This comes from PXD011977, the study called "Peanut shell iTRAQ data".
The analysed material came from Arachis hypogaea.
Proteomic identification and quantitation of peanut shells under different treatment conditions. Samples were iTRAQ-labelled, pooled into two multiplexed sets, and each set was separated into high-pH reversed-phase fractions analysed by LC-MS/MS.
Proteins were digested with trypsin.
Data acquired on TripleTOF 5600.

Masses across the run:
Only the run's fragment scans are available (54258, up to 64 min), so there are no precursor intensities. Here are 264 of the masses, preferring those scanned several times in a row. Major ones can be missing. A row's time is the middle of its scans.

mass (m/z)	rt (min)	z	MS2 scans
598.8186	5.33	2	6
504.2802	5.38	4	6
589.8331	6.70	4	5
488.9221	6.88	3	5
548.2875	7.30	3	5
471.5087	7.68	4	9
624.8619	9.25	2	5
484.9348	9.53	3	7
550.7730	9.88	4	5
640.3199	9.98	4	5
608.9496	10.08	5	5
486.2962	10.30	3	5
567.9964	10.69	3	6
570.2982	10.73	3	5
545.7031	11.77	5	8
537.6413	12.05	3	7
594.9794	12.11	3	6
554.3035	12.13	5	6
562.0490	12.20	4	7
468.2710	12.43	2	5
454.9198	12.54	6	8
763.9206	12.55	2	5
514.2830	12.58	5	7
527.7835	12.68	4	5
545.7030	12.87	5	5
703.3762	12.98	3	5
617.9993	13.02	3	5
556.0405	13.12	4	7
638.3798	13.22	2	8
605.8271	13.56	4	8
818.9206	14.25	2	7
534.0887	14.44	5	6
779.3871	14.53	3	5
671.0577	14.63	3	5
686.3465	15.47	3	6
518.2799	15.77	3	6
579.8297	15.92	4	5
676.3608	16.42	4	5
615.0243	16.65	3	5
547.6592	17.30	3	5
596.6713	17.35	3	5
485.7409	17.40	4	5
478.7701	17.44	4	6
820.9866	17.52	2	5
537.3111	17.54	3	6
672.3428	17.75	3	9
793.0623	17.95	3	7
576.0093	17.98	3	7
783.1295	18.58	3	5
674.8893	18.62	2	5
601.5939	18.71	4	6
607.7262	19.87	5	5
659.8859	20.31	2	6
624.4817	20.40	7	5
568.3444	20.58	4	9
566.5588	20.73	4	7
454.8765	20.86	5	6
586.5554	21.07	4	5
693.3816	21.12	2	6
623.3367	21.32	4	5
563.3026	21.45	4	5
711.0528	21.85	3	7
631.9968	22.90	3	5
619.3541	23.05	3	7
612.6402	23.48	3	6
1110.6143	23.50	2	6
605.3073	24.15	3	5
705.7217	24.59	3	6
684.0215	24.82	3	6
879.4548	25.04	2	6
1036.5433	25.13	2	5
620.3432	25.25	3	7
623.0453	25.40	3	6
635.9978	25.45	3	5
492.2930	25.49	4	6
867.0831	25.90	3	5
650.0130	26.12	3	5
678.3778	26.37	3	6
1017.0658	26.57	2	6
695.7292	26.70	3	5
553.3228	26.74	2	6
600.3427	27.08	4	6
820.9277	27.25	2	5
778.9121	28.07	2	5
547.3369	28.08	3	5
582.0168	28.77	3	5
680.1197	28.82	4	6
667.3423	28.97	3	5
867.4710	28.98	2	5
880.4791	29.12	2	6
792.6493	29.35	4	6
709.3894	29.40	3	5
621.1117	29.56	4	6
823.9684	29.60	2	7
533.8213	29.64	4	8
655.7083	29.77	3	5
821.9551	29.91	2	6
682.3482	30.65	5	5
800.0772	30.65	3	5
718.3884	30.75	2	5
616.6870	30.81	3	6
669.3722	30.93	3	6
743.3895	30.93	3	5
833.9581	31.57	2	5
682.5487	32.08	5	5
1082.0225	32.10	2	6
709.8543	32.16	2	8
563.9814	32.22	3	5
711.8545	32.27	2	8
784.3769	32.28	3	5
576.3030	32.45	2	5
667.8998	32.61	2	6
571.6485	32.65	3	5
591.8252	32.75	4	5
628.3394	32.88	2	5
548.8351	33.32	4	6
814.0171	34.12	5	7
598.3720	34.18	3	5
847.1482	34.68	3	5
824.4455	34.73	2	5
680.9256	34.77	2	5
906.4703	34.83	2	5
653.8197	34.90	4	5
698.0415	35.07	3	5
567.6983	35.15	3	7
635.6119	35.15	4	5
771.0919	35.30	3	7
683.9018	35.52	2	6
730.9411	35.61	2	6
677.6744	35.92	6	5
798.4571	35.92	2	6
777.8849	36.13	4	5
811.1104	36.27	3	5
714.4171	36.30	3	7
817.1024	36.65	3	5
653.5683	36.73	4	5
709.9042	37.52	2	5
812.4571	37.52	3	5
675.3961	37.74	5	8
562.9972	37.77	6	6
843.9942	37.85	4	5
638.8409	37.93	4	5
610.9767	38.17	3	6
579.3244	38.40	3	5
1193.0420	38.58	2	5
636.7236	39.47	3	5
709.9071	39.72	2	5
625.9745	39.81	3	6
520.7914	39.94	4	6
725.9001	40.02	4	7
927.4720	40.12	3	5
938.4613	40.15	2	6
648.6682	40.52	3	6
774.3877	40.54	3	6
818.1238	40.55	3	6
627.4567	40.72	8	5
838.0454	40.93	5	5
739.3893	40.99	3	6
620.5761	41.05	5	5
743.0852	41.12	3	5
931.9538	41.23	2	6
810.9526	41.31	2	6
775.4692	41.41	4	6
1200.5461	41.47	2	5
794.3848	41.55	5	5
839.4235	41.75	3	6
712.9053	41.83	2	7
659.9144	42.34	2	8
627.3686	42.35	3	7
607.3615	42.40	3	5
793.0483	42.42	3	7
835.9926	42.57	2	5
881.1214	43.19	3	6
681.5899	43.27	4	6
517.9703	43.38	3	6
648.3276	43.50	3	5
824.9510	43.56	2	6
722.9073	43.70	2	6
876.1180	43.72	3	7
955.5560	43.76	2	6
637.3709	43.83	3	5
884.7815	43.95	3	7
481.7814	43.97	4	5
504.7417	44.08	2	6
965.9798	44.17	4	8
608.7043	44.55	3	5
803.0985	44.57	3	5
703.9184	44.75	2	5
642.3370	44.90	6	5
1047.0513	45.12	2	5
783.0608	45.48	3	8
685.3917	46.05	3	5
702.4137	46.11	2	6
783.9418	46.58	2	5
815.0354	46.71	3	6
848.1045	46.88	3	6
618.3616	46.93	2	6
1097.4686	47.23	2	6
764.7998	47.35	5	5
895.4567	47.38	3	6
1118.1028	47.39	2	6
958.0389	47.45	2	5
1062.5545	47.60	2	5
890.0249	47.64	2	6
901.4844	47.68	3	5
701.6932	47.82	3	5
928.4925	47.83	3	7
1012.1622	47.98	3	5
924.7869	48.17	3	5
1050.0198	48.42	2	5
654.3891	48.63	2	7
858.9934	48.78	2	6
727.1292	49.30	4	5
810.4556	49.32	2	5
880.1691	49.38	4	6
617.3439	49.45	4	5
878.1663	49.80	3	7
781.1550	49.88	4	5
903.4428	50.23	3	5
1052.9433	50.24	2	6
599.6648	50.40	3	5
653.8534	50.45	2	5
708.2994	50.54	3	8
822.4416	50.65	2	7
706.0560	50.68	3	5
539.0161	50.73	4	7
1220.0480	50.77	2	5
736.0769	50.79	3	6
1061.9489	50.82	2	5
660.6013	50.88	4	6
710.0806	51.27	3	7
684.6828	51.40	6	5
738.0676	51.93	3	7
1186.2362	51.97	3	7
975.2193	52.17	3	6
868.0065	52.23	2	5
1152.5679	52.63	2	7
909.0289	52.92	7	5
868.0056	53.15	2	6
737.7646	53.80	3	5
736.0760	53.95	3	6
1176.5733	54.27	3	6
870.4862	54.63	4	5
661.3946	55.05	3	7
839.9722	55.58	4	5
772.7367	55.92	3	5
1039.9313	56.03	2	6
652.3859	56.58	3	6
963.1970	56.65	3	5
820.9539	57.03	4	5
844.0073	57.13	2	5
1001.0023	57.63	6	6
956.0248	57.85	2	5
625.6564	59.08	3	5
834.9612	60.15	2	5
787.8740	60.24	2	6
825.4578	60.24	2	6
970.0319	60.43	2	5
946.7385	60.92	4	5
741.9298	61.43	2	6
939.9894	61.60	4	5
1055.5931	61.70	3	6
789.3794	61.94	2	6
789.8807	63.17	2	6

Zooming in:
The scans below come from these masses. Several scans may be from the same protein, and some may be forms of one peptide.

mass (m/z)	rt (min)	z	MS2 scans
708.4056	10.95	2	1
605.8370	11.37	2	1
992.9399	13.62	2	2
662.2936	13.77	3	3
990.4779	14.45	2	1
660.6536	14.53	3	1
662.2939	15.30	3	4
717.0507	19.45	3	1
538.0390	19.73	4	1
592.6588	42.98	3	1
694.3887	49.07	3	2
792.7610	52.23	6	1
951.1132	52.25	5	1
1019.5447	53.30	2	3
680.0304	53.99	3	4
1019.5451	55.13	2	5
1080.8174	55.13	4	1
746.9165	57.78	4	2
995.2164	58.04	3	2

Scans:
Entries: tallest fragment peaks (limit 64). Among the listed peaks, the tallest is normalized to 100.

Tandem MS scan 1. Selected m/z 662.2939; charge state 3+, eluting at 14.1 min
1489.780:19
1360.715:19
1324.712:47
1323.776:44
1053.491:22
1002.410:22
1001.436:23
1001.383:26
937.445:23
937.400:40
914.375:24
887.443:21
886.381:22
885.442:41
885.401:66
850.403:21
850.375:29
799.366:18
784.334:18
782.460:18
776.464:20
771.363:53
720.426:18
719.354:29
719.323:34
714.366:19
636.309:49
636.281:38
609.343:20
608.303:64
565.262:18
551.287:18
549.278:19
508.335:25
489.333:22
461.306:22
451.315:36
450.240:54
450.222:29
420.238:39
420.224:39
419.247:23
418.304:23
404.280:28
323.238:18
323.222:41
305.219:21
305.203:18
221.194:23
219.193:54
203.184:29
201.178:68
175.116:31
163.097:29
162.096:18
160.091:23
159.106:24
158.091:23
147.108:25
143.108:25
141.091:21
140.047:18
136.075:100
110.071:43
Peak assignments:
- 175.116: y1
- 450.222: y4
- 565.262: y5
- 914.375: y8
- 1001.383: y9
- 420.238: b1
- 551.287: b2
- 608.303: b3
- 771.363: b4
- 885.401: b5
- 158.091: y1-17
- 850.375: y8-64
- 937.400: y9-64
- 1053.491: b7-18
- 136.075: Y immonium
ID: (+304.21)-DMGYNVSMM(+15.99)ADSTSR (confidence 60%); (+304.21)-DMGYNVSM(+15.99)MADSTSR (confidence 40%)
These differ only in where the modification sits.
From: V-type proton ATPase catalytic subunit A (Ahy_A04g021649, A0A445DLJ6)

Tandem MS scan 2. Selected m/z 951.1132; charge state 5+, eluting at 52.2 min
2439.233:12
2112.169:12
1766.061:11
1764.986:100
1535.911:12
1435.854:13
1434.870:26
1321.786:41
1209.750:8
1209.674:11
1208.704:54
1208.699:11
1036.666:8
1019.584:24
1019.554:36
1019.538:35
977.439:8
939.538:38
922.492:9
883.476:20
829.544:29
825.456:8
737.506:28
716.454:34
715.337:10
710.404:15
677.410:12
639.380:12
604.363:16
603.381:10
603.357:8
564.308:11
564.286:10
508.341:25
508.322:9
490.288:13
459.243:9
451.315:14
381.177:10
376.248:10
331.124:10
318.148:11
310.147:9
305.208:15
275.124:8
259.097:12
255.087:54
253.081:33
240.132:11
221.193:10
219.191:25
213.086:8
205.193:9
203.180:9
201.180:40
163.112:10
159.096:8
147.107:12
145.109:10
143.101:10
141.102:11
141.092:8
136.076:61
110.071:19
Peak assignments:
- 451.315: y1
- 508.341: y2
- 639.380: y3
- 710.404: y4
- 825.456: y5
- 922.492: y6
- 1019.554: y7
- 737.506: b1
- 1036.666: b4
- 1208.704: b6
- 1321.786: b7
- 1434.870: b8
- 1535.911: b9
- 1764.986: b12
- 939.538: b13^2
- 2112.169: b15
- 213.086: internal PD
- 275.124: internal HH
- 331.124: internal ENS
- 381.177: internal PPDA
- 459.243: internal HHIA
- 110.071: H immonium
- 136.076: Y immonium
- 305.208: tag ion
ID: (+304.21)-K(+304.21)IGEGDLLTGGDLYATVFENSLMQHHIALPPDAMGK(+304.21) (confidence 90%)
From: V-type proton ATPase catalytic subunit A (Ahy_A04g021649, A0A445DLJ6)

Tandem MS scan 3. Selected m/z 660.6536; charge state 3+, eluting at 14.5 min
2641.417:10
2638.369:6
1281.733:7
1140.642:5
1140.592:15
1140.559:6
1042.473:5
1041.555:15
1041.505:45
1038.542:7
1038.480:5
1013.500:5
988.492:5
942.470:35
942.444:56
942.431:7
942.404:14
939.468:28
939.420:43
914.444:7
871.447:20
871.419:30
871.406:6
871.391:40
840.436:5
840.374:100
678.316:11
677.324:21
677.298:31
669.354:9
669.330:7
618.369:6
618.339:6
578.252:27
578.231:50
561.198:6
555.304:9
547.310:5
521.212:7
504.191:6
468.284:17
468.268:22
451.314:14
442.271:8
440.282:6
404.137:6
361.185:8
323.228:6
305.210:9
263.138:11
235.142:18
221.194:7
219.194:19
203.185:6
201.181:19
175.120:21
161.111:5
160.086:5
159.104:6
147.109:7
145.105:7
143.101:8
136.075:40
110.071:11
Peak assignments:
- 175.120: y1
- 361.185: y3
- 521.212: y4
- 578.231: y5
- 677.298: y6
- 840.374: y7
- 939.420: y8
- 468.284: b1
- 555.304: b2
- 669.354: b3
- 871.406: b5
- 942.444: b6
- 1041.505: b7
- 1140.592: b8
- 504.191: y4-17
- 561.198: y5-17
- 440.282: a1
- 914.444: a6
- 235.142: internal VY-28
- 263.138: internal VY
- 404.137: internal SNSD
- 136.075: Y immonium
- 305.210: tag ion
ID: (+304.21)-YSNSDAVVYVGC(+57.02)GER (confidence 99%)
From: V-type proton ATPase catalytic subunit A (Ahy_A04g021649, A0A445DLJ6)

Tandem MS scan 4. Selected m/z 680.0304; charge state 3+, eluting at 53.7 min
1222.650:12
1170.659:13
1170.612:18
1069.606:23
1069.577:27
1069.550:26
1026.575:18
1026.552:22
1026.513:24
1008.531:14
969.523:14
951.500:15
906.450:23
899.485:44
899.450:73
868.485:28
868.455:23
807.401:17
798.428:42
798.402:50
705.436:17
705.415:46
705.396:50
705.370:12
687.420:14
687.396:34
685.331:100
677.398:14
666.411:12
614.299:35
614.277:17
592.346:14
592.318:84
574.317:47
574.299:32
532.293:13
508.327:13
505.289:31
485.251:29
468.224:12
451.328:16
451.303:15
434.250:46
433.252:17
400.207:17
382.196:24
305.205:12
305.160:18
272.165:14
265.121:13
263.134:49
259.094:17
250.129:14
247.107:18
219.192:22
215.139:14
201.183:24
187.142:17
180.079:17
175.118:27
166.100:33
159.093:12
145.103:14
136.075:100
Peak assignments:
- 175.118: y1
- 485.251: y3
- 614.299: y4
- 685.331: y5
- 798.402: y6
- 899.450: y7
- 1069.577: y9
- 1170.612: y10
- 434.250: b1
- 505.289: b2
- 592.318: b3
- 705.415: b4
- 868.485: b5
- 969.523: b6
- 1026.552: b7
- 305.160: y2-17
- 468.224: y3-17
- 574.317: b3-18
- 687.396: b4-18
- 951.500: b6-18
- 1008.531: b7-18
- 1222.650: b9-18
- 215.139: internal IT
- 247.107: internal YT-18
- 265.121: internal YT
- 136.075: Y immonium
ID: (+304.21)-EASIYTGITLAEYFR (confidence 99%)
From: V-type proton ATPase catalytic subunit A (Ahy_A04g021649, A0A445DLJ6)

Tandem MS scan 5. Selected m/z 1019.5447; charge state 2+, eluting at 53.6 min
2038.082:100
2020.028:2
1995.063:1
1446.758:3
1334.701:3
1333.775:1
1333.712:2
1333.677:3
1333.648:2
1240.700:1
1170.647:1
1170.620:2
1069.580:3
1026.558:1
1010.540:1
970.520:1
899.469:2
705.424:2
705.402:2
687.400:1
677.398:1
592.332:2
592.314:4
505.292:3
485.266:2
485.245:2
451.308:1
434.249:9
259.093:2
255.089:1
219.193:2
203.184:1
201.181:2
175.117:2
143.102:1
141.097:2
The same neutral mass as scan 4, at another charge and at about the same time. Shared peaks include that scan's b3, b4, b7, y1, y3, y7, y9 and y10.
Peak assignments:
- 175.117: y1
- 485.245: y3
- 899.469: y7
- 1069.580: y9
- 1170.620: y10
- 1333.677: y11
- 1446.758: y12
- 434.249: b1
- 505.292: b2
- 592.332: b3
- 705.402: b4
- 1026.558: b7
- 687.400: b4-18
- 1010.540: precursor-18^2
- 2038.082: precursor
ID: (+304.21)-EASIYTGITLAEYFR (confidence 99%)
From: V-type proton ATPase catalytic subunit A (Ahy_A04g021649, A0A445DLJ6)

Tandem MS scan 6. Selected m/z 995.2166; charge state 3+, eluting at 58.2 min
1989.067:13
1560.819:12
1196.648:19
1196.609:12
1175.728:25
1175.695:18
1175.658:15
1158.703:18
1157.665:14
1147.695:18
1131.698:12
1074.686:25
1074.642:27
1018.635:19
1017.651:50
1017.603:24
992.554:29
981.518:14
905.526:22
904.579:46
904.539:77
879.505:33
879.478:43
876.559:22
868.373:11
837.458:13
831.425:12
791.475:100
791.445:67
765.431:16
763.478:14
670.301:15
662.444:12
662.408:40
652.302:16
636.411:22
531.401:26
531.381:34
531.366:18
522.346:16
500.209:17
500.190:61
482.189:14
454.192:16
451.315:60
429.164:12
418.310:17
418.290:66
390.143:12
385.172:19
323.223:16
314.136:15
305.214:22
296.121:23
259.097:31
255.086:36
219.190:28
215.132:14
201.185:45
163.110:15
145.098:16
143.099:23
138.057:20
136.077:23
Peak assignments:
- 451.315: y1
- 522.346: y2
- 765.431: y4
- 879.478: y5
- 992.554: y6
- 1196.648: y8
- 418.290: b1
- 531.381: b2
- 662.408: b3
- 791.475: b4
- 904.539: b5
- 1074.642: b7
- 1175.695: b8
- 1157.665: b8-18
- 1147.695: a8
ID: (+304.21)-LLMELIGTPSEADLGFLNENAK(+304.21) (confidence 99%)
From: Mitogen-activated protein kinase (Ahy_A03g011434, A0A445DQP0)

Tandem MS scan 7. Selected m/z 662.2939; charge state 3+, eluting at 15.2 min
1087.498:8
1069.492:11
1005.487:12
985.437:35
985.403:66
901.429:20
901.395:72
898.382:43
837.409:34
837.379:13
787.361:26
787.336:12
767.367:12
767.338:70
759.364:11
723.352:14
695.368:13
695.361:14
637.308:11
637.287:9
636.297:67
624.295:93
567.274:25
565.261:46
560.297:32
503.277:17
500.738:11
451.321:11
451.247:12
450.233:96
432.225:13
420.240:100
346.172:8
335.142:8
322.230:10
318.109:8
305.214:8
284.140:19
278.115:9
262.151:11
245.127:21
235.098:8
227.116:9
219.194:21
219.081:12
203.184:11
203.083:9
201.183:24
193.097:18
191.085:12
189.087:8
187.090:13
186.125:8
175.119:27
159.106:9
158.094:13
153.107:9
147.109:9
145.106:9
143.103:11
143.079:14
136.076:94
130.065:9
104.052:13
Peak assignments:
- 175.119: y1
- 262.151: y2
- 450.233: y4
- 565.261: y5
- 636.297: y6
- 767.338: y7
- 898.382: y8
- 985.403: y9
- 420.240: b1
- 567.274: b2
- 624.295: b3
- 787.361: b4
- 901.395: b5
- 1087.498: b7
- 158.094: y1-17
- 245.127: y2-17
- 346.172: y3-17
- 432.225: y4-18
- 503.277: b2-64
- 560.297: b3-64
- 837.409: b5-64
- 1069.492: b7-18
- 759.364: a4
- 189.087: internal ST
- 191.085: internal SM-28
- 203.083: internal MA
- 219.081: internal SM
- 278.115: internal YN
- 318.109: internal MAD
- 104.052: M immonium
- 136.076: Y immonium
- 305.214: tag ion
ID: (+304.21)-DM(+15.99)GYNVSMMADSTSR (confidence 99%)
From: V-type proton ATPase catalytic subunit A (Ahy_A04g021649, A0A445DLJ6)

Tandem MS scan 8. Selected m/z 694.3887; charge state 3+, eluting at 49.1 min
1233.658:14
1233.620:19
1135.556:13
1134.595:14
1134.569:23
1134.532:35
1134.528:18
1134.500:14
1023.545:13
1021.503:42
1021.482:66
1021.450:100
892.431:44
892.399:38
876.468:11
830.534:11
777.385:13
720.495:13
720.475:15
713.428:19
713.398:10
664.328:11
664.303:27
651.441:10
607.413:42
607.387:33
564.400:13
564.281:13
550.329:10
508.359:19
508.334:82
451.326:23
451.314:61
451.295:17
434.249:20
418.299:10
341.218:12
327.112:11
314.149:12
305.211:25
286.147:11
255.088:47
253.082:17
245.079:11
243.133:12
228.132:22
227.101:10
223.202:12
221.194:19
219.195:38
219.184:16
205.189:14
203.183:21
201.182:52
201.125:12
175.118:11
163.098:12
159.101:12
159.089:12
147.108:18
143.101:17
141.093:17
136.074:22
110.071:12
Peak assignments:
- 451.314: y1
- 508.334: y2
- 607.413: y3
- 720.495: y4
- 434.249: b1
- 664.303: b3
- 777.385: b4
- 892.399: b5
- 1021.450: b6
- 1134.532: b7
- 1233.620: b8
- 305.211: tag ion
ID: (+304.21)-EDDLN(+0.98)EIVQLVGK(+304.21) (confidence 99%)
From: V-type proton ATPase catalytic subunit A (Ahy_A04g021649, A0A445DLJ6)

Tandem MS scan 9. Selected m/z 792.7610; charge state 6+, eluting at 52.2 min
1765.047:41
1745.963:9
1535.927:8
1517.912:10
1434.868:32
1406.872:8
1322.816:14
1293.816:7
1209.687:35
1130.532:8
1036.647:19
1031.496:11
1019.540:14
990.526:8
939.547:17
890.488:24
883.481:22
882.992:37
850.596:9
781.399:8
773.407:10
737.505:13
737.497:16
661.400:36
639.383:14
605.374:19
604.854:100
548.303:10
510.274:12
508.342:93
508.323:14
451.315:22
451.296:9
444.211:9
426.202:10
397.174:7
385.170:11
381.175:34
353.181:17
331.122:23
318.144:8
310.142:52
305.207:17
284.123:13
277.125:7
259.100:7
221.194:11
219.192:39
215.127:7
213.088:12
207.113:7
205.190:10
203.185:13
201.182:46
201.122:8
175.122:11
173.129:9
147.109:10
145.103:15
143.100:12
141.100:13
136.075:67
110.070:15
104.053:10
Same neutral mass as scan 2, in a different charge state and at about the same time. Recurring here: scan 2's b4, b8, b9, b13^2, y1, y2, y3 and y7.
Peak assignments:
- 451.315: y1
- 508.342: y2
- 639.383: y3
- 1019.540: y7
- 510.274: y7^2
- 737.505: b1
- 850.596: b2
- 1036.647: b4
- 604.854: b6^2
- 661.400: b7^2
- 1434.868: b8
- 1535.927: b9
- 882.992: b12^2
- 939.547: b13^2
- 1517.912: b9-18
- 1406.872: a8
- 173.129: internal TV-28
- 201.122: internal TV
- 284.123: internal PDA
- 331.122: internal ENS
- 381.175: internal PPDA
- 104.053: M immonium
- 110.070: H immonium
- 136.075: Y immonium
ID: (+304.21)-K(+304.21)IGEGDLLTGGDLYATVFENSLMQHHIALPPDAMGK(+304.21) (confidence 90%)
From: V-type proton ATPase catalytic subunit A (Ahy_A04g021649, A0A445DLJ6)

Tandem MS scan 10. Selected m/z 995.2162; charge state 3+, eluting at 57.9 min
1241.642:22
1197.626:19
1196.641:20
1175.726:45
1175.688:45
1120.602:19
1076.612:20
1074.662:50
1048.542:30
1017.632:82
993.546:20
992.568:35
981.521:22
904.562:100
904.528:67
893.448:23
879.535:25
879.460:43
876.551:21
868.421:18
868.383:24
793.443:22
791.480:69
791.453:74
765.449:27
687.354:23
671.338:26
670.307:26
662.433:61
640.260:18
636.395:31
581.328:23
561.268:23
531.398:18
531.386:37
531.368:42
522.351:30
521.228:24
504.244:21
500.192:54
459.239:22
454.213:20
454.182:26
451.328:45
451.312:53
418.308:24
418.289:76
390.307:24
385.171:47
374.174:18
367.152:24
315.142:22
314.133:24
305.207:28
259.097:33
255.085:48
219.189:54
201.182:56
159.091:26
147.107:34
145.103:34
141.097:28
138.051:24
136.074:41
The same precursor as scan 6 and at about the same time. Shared peaks include scan 6's b2, b7, b8, y1, y2, y4, y6 and y8.
Peak assignments:
- 451.312: y1
- 522.351: y2
- 636.395: y3
- 765.449: y4
- 992.568: y6
- 1196.641: y8
- 418.289: b1
- 531.386: b2
- 662.433: b3
- 791.453: b4
- 904.562: b5
- 1017.632: b6
- 1074.662: b7
- 1175.688: b8
- 390.307: a1
- 876.551: a5
- 314.133: internal PSE
- 374.174: internal LME
- 385.171: internal PSEA
- 504.244: internal FLNE
ID: (+304.21)-LLMELIGTPSEADLGFLNENAK(+304.21) (confidence 99%)
From: Mitogen-activated protein kinase (Ahy_A03g011434, A0A445DQP0)

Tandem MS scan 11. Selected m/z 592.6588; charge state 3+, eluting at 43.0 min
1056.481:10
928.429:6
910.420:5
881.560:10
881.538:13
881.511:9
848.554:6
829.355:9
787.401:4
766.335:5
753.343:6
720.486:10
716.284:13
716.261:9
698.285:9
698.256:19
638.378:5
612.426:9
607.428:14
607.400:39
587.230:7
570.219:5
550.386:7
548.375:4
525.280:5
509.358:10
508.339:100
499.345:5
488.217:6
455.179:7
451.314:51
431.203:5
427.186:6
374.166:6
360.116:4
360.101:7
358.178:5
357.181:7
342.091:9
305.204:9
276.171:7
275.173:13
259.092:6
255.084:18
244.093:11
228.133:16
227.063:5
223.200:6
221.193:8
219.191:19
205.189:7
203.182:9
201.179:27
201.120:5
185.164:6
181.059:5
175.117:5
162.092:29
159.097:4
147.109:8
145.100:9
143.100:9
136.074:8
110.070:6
Relative to scan 8, the neutral mass is about 305.19 Da lighter. Recurring here: that scan's y1, y2, y3 and y4. Shifted by that mass: scan 8's b7 to 829.355, b8 to 928.429.
Peak assignments:
- 451.314: y1
- 508.339: y2
- 607.400: y3
- 720.486: y4
- 848.554: y5
- 360.101: b3
- 587.230: b5
- 716.284: b6
- 829.355: b7
- 928.429: b8
- 1056.481: b9
- 227.063: b2-18
- 342.091: b3-18
- 455.179: b4-18
- 698.256: b6-18
- 910.420: b8-18
- 228.133: internal LN
- 244.093: internal NE
ID: EDDLNEIVQLVGK(+304.21) (confidence 99%)
From: V-type proton ATPase catalytic subunit A (Ahy_A04g021649, A0A445DLJ6)

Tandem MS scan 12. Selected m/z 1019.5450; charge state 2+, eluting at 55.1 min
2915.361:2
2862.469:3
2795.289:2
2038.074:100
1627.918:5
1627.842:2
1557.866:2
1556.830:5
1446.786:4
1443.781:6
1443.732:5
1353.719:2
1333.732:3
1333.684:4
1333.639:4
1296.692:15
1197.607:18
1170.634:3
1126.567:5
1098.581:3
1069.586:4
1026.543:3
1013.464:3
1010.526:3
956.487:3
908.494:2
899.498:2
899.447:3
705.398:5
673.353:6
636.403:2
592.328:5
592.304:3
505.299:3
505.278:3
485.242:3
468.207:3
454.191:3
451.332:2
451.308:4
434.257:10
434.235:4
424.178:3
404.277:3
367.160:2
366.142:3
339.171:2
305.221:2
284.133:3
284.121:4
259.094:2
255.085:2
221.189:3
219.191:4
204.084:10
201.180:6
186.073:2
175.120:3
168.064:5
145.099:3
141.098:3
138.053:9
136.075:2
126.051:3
Same precursor as scan 5, but 2 min later. Shared peaks include that scan's b4, b7, y1, y3, y9, y10, y11 and y12.
Peak assignments:
- 175.120: y1
- 485.242: y3
- 899.447: y7
- 1069.586: y9
- 1170.634: y10
- 1333.684: y11
- 1446.786: y12
- 434.257: b1
- 505.299: b2
- 592.328: b3
- 705.398: b4
- 1026.543: b7
- 1010.526: precursor-18^2
- 136.075: Y immonium
ID: (+304.21)-EASIYTGITLAEYFR (confidence 99%)
From: V-type proton ATPase catalytic subunit A (Ahy_A04g021649, A0A445DLJ6)

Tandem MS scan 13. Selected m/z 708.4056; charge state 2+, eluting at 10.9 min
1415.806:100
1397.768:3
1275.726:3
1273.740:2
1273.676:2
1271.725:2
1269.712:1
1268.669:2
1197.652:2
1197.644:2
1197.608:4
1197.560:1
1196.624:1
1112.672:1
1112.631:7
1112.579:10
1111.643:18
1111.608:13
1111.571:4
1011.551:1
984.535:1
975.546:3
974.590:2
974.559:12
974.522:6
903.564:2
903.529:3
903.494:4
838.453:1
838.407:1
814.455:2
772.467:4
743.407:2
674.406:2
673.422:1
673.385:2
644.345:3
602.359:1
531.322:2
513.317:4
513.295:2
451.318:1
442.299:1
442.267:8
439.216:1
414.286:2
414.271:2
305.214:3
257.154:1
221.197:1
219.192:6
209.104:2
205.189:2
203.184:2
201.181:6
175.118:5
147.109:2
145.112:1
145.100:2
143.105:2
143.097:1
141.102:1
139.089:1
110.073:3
Peak assignments:
- 175.118: y1
- 531.322: y5
- 602.359: y6
- 673.385: y7
- 772.467: y8
- 903.494: y9
- 974.559: y10
- 442.267: b1
- 513.317: b2
- 644.345: b3
- 743.407: b4
- 814.455: b5
- 1011.551: b8-18
- 414.271: a1
- 1415.806: precursor
- 110.073: H immonium
- 305.214: tag ion
ID: (+304.21)-HAMVAAGSLVR (confidence 99%)
From: Gamma carbonic anhydrase 1 (Ahy_B06g086132, A0A444YWV3)

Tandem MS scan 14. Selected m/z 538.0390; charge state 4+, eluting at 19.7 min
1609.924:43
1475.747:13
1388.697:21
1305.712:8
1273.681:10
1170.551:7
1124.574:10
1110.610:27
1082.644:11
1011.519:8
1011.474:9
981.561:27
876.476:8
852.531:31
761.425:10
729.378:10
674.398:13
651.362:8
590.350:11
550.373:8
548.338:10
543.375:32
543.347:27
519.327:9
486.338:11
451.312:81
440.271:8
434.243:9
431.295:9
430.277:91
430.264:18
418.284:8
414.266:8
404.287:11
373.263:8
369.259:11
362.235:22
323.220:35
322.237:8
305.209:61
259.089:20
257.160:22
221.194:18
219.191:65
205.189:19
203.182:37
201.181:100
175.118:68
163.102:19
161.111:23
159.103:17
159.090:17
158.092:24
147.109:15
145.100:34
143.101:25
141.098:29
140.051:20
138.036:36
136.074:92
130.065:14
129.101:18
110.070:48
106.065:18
Peak assignments:
- 175.118: y1
- 373.263: y3
- 430.277: y4
- 674.398: y6
- 761.425: y7
- 876.476: y8
- 369.259: b1^2
- 852.531: b2
- 1110.610: b4
- 1273.681: b5
- 1388.697: b6
- 1475.747: b7
- 158.092: y1-17
- 257.160: y2-17
- 729.378: b7-18^2
- 136.074: Y immonium
- 305.209: tag ion
ID: (+304.21)-K(+304.21)DEEYDSMLGVVR (confidence 99%)
From: Gamma carbonic anhydrase 1 (Ahy_B06g086132, A0A444YWV3)

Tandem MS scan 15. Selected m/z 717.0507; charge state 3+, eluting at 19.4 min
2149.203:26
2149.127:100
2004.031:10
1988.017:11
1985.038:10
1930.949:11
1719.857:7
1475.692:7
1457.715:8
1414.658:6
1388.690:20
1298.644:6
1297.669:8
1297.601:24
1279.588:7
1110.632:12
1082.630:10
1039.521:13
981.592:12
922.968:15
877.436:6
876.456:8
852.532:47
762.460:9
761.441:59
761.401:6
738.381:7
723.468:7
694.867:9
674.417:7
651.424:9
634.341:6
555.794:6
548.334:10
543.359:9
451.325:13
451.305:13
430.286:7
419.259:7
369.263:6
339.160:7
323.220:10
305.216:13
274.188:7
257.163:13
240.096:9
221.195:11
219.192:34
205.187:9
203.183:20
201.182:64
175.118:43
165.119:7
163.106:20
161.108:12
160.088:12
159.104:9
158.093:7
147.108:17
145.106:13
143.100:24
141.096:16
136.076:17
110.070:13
Same neutral mass as scan 14, at another charge and at about the same time. Recurring here: scan 14's b1^2, b2, b4, b6, y1, y7 and y8.
Peak assignments:
- 175.118: y1
- 274.188: y2
- 543.359: y5
- 761.441: y7
- 876.456: y8
- 1039.521: y9
- 1297.601: y11
- 369.263: b1^2
- 852.532: b2
- 981.592: b3
- 1110.632: b4
- 1388.690: b6
- 694.867: b6^2
- 738.381: b7^2
- 1719.857: b9
- 158.093: y1-17
- 257.163: y2-17
- 1279.588: y11-18
- 1457.715: b7-18
- 1082.630: a4
- 2149.127: precursor
- 136.076: Y immonium
ID: (+304.21)-K(+304.21)DEEYDSMLGVVR (confidence 99%)
From: Gamma carbonic anhydrase 1 (Ahy_B06g086132, A0A444YWV3)

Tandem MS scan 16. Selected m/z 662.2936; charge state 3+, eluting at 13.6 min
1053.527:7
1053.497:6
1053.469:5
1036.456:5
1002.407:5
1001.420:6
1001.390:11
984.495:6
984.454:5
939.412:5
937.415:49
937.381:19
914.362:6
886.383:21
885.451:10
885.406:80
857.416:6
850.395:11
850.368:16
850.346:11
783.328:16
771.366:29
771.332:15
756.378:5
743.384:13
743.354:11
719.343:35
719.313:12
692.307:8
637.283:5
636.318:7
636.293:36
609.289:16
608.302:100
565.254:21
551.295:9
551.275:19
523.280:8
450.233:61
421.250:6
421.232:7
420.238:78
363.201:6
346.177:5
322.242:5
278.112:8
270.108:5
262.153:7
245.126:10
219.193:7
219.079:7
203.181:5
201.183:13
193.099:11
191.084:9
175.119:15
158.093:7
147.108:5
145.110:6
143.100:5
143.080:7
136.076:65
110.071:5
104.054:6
The same precursor as scan 7, but 2 min earlier. A modification may sit on another residue here, which would move the fragments between the two sites. Recurring here: scan 7's b1, y1, y2, y4, y5 and y6.
Peak assignments:
- 175.119: y1
- 262.153: y2
- 363.201: y3
- 450.233: y4
- 565.254: y5
- 636.293: y6
- 783.328: y7
- 914.362: y8
- 1001.390: y9
- 420.238: b1
- 551.275: b2
- 608.302: b3
- 771.366: b4
- 885.406: b5
- 984.495: b6
- 158.093: y1-17
- 245.126: y2-17
- 346.177: y3-17
- 850.368: y8-64
- 1053.497: b7-18
- 523.280: a2
- 857.416: a5
- 191.084: internal SM-28
- 219.079: internal SM
- 278.112: internal YN
- 104.054: M immonium
- 136.076: Y immonium
ID: (+304.21)-DMGYNVSMM(+15.99)ADSTSR (confidence 95%)
From: V-type proton ATPase catalytic subunit A (Ahy_A04g021649, A0A445DLJ6)

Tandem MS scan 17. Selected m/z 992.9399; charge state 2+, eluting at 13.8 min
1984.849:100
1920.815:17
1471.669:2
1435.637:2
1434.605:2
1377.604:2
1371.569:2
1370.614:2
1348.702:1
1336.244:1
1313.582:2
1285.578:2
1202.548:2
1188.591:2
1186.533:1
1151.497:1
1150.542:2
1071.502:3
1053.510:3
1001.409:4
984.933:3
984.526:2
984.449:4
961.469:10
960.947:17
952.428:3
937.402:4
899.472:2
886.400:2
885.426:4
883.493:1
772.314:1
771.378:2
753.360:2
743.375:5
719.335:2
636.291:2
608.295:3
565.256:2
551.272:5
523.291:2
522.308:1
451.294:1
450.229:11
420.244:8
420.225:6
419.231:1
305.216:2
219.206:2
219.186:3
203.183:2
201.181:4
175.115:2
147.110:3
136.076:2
The same neutral mass as scan 7, in a different charge state. A modification may sit on another residue here, which would move the fragments between the two sites. The peaks in common include that scan's b1, y4, y5 and y6.
Peak assignments:
- 450.229: y4
- 565.256: y5
- 636.291: y6
- 1001.409: y9
- 1377.604: y12
- 1434.605: y13
- 420.244: b1
- 551.272: b2
- 608.295: b3
- 771.378: b4
- 1071.502: b7
- 1202.548: b8
- 719.335: y7-64
- 937.402: y9-64
- 1313.582: y12-64
- 753.360: b4-18
- 1053.510: b7-18
- 1285.578: b9-64
- 523.291: a2
- 136.076: Y immonium
ID: (+304.21)-DMGYNVSMM(+15.99)ADSTSR (confidence 95%); (+304.21)-DMGYNVSM(+15.99)MADSTSR (confidence 5%)
These differ only in where the modification sits.
From: V-type proton ATPase catalytic subunit A (Ahy_A04g021649, A0A445DLJ6)

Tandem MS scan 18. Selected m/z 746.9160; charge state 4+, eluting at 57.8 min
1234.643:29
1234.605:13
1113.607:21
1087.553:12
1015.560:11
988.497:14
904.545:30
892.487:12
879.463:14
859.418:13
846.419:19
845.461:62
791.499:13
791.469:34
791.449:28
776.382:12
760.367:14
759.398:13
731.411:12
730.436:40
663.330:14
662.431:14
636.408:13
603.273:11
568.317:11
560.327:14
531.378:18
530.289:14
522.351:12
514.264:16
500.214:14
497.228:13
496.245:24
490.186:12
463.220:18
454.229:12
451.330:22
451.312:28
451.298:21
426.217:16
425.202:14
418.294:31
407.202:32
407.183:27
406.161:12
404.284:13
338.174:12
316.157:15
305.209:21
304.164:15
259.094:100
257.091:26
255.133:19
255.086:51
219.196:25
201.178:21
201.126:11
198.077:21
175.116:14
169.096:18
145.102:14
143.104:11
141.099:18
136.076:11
Peak assignments:
- 451.312: y1
- 522.351: y2
- 636.408: y3
- 418.294: b1
- 531.378: b2
- 662.431: b3
- 791.469: b4
- 904.545: b5
- 305.209: tag ion
ID: (+304.21)-LLMELIGTPSEADLGFLNENAK(+304.21) via the M+1 peak (confidence 70%); (+304.21)-LLMELIGTPSEADLGFLNEN(+0.98)AK(+304.21) (confidence 5%)
Either deamidation, or the instrument picked a heavier isotope.
From: Mitogen-activated protein kinase (Ahy_A03g011434, A0A445DQP0), if the peptide is right

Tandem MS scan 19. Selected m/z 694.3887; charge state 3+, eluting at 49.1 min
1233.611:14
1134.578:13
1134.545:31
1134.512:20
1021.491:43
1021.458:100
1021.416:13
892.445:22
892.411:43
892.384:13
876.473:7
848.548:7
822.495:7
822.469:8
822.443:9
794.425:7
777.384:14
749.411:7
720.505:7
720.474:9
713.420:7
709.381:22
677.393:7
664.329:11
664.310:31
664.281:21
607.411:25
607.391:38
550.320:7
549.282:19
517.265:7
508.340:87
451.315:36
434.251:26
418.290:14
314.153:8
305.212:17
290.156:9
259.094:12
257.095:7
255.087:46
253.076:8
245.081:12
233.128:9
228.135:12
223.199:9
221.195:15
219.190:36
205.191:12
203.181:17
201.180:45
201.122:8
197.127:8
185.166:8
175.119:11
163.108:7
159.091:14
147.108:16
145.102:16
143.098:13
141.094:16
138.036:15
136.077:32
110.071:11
Same precursor as scan 8 and at about the same time. Recurring here: scan 8's b5, b6, b7, b8, y1, y2, y3 and y4.
Peak assignments:
- 451.315: y1
- 508.340: y2
- 607.411: y3
- 720.505: y4
- 848.548: y5
- 434.251: b1
- 549.282: b2
- 664.310: b3
- 777.384: b4
- 892.411: b5
- 1021.458: b6
- 1134.545: b7
- 1233.611: b8
- 305.212: tag ion
ID: (+304.21)-EDDLN(+0.98)EIVQLVGK(+304.21) (confidence 99%)
From: V-type proton ATPase catalytic subunit A (Ahy_A04g021649, A0A445DLJ6)

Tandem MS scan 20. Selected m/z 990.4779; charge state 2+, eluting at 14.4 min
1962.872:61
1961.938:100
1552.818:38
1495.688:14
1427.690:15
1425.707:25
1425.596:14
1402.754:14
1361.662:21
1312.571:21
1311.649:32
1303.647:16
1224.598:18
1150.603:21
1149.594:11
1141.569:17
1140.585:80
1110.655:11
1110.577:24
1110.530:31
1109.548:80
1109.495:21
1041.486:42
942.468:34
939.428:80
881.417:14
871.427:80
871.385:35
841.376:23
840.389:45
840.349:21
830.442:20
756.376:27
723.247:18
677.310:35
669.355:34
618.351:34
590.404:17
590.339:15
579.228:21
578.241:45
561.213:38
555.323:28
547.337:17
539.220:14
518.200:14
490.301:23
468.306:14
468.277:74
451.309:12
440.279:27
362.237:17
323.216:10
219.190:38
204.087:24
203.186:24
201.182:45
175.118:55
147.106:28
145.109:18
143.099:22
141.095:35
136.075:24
Same neutral mass as scan 3, in a different charge state and at about the same time. The peaks in common include scan 3's b1, b3, b8, y1, y5, y6 and y8.
Peak assignments:
- 175.118: y1
- 578.241: y5
- 677.310: y6
- 939.428: y8
- 1109.548: y10
- 468.277: b1
- 669.355: b3
- 756.376: b4
- 871.427: b5
- 1140.585: b8
- 1303.647: b9
- 561.213: y5-17
- 440.279: a1
- 136.075: Y immonium
ID: (+304.21)-YSNSDAVVYVGC(+57.02)GER (confidence 99%)
From: V-type proton ATPase catalytic subunit A (Ahy_A04g021649, A0A445DLJ6)

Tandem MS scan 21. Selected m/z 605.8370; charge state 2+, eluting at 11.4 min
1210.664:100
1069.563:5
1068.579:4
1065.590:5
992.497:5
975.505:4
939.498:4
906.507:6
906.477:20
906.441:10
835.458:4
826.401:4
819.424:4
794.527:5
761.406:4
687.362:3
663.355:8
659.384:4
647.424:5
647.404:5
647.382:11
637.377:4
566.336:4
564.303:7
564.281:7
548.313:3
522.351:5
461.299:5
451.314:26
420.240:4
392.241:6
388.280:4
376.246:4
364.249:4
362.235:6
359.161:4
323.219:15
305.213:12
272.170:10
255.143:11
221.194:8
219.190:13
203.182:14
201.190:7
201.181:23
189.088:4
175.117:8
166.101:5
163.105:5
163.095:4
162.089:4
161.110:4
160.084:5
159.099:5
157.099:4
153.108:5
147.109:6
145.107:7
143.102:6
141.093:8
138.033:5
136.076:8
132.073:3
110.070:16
Peak assignments:
- 175.117: y1
- 272.170: y2
- 548.313: y4
- 647.382: y5
- 819.424: y7
- 392.241: b1
- 564.281: b3
- 663.355: b4
- 939.498: b6
- 255.143: y2-17
- 364.249: a1
- 1210.664: precursor
- 136.076: Y immonium
ID: (+304.21)-SGDVYIPR (confidence 99%)
From: V-type proton ATPase catalytic subunit A (Ahy_A04g021649, A0A445DLJ6)

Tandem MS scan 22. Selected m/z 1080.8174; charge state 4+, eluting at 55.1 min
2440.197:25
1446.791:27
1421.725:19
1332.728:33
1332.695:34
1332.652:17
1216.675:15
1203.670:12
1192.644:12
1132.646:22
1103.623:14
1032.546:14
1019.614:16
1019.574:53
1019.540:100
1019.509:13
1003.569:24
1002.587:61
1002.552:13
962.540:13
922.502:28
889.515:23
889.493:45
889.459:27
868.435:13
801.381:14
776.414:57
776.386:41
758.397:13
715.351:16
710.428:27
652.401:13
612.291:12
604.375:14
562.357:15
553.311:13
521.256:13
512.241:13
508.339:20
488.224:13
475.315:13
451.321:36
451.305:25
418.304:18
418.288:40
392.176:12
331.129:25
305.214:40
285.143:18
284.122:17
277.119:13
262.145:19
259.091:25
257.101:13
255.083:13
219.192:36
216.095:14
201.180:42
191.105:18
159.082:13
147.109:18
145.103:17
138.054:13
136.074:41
Peak assignments:
- 451.321: y1
- 508.339: y2
- 710.428: y4
- 922.502: y6
- 1019.540: y7
- 1132.646: y8
- 1203.670: y9
- 2440.197: y19
- 418.304: b1
- 475.315: b2
- 776.414: b5
- 889.493: b6
- 1002.587: b7
- 1103.623: b8
- 1332.695: b11
- 758.397: b5-18
- 284.122: internal PDA
- 136.074: Y immonium
- 305.214: tag ion
ID: (+304.21)-IGEGDLLTGGDLYATVFENSLMQHHIALPPDAMGK(+304.21) via the M+1 peak (confidence 80%); (+304.21)-IGEGDLLTGGDLYATVFEN(+0.98)SLMQHHIALPPDAMGK(+304.21) (confidence 5%)
Either deamidation, or the instrument picked a heavier isotope.
From: V-type proton ATPase catalytic subunit A (Ahy_A04g021649, A0A445DLJ6)

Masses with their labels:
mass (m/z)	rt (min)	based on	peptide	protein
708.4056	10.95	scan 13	(+304.21)-HAMVAAGSLVR	Gamma carbonic anhydrase 1 (A0A444YWV3)
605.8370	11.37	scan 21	(+304.21)-SGDVYIPR	V-type proton ATPase catalytic subunit A (A0A445DLJ6)
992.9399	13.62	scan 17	(+304.21)-DMGYNVSMM(+15.99)ADSTSR (site uncertain)	V-type proton ATPase catalytic subunit A (A0A445DLJ6)
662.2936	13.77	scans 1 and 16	(+304.21)-DMGYNVSMM(+15.99)ADSTSR	V-type proton ATPase catalytic subunit A (A0A445DLJ6)
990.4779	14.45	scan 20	(+304.21)-YSNSDAVVYVGC(+57.02)GER	V-type proton ATPase catalytic subunit A (A0A445DLJ6)
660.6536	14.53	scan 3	(+304.21)-YSNSDAVVYVGC(+57.02)GER	V-type proton ATPase catalytic subunit A (A0A445DLJ6)
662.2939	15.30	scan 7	(+304.21)-DM(+15.99)GYNVSMMADSTSR	V-type proton ATPase catalytic subunit A (A0A445DLJ6)
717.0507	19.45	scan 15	(+304.21)-K(+304.21)DEEYDSMLGVVR	Gamma carbonic anhydrase 1 (A0A444YWV3)
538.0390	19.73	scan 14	(+304.21)-K(+304.21)DEEYDSMLGVVR	Gamma carbonic anhydrase 1 (A0A444YWV3)
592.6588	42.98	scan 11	EDDLNEIVQLVGK(+304.21)	V-type proton ATPase catalytic subunit A (A0A445DLJ6)
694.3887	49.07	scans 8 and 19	(+304.21)-EDDLN(+0.98)EIVQLVGK(+304.21)	V-type proton ATPase catalytic subunit A (A0A445DLJ6)
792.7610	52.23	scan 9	(+304.21)-K(+304.21)IGEGDLLTGGDLYATVFENSLMQHHIALPPDAMGK(+304.21)	V-type proton ATPase catalytic subunit A (A0A445DLJ6)
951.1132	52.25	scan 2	(+304.21)-K(+304.21)IGEGDLLTGGDLYATVFENSLMQHHIALPPDAMGK(+304.21)	V-type proton ATPase catalytic subunit A (A0A445DLJ6)
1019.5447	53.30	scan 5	(+304.21)-EASIYTGITLAEYFR	V-type proton ATPase catalytic subunit A (A0A445DLJ6)
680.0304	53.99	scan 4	(+304.21)-EASIYTGITLAEYFR	V-type proton ATPase catalytic subunit A (A0A445DLJ6)
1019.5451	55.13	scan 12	(+304.21)-EASIYTGITLAEYFR	V-type proton ATPase catalytic subunit A (A0A445DLJ6)
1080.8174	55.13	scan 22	(+304.21)-IGEGDLLTGGDLYATVFENSLMQHHIALPPDAMGK(+304.21) via the M+1 peak (uncertain)	V-type proton ATPase catalytic subunit A (A0A445DLJ6)
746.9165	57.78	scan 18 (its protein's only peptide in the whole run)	(+304.21)-LLMELIGTPSEADLGFLNENAK(+304.21) via the M+1 peak (uncertain)	Mitogen-activated protein kinase (A0A445DQP0), if the peptide is right (rests on one peptide)
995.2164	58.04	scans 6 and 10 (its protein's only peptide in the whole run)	(+304.21)-LLMELIGTPSEADLGFLNENAK(+304.21)	Mitogen-activated protein kinase (A0A445DQP0) (rests on one peptide)

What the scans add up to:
- Scans 1, 2, 3, 4, 5, 7, 8, 9, 11, 12, 16, 17, 19, 20, 21 and 22: 7 peptides of V-type proton ATPase catalytic subunit A (Ahy_A04g021649, A0A445DLJ6). These scans cover residues 200-207, 226-261, 352-366, 411-440 and 573-585 of its 707 residues.
- Scans 13, 14 and 15: 2 peptides of Gamma carbonic anhydrase 1 (Ahy_B06g086132, A0A444YWV3). These scans cover residues 160-170 and 238-250 of its 273 residues.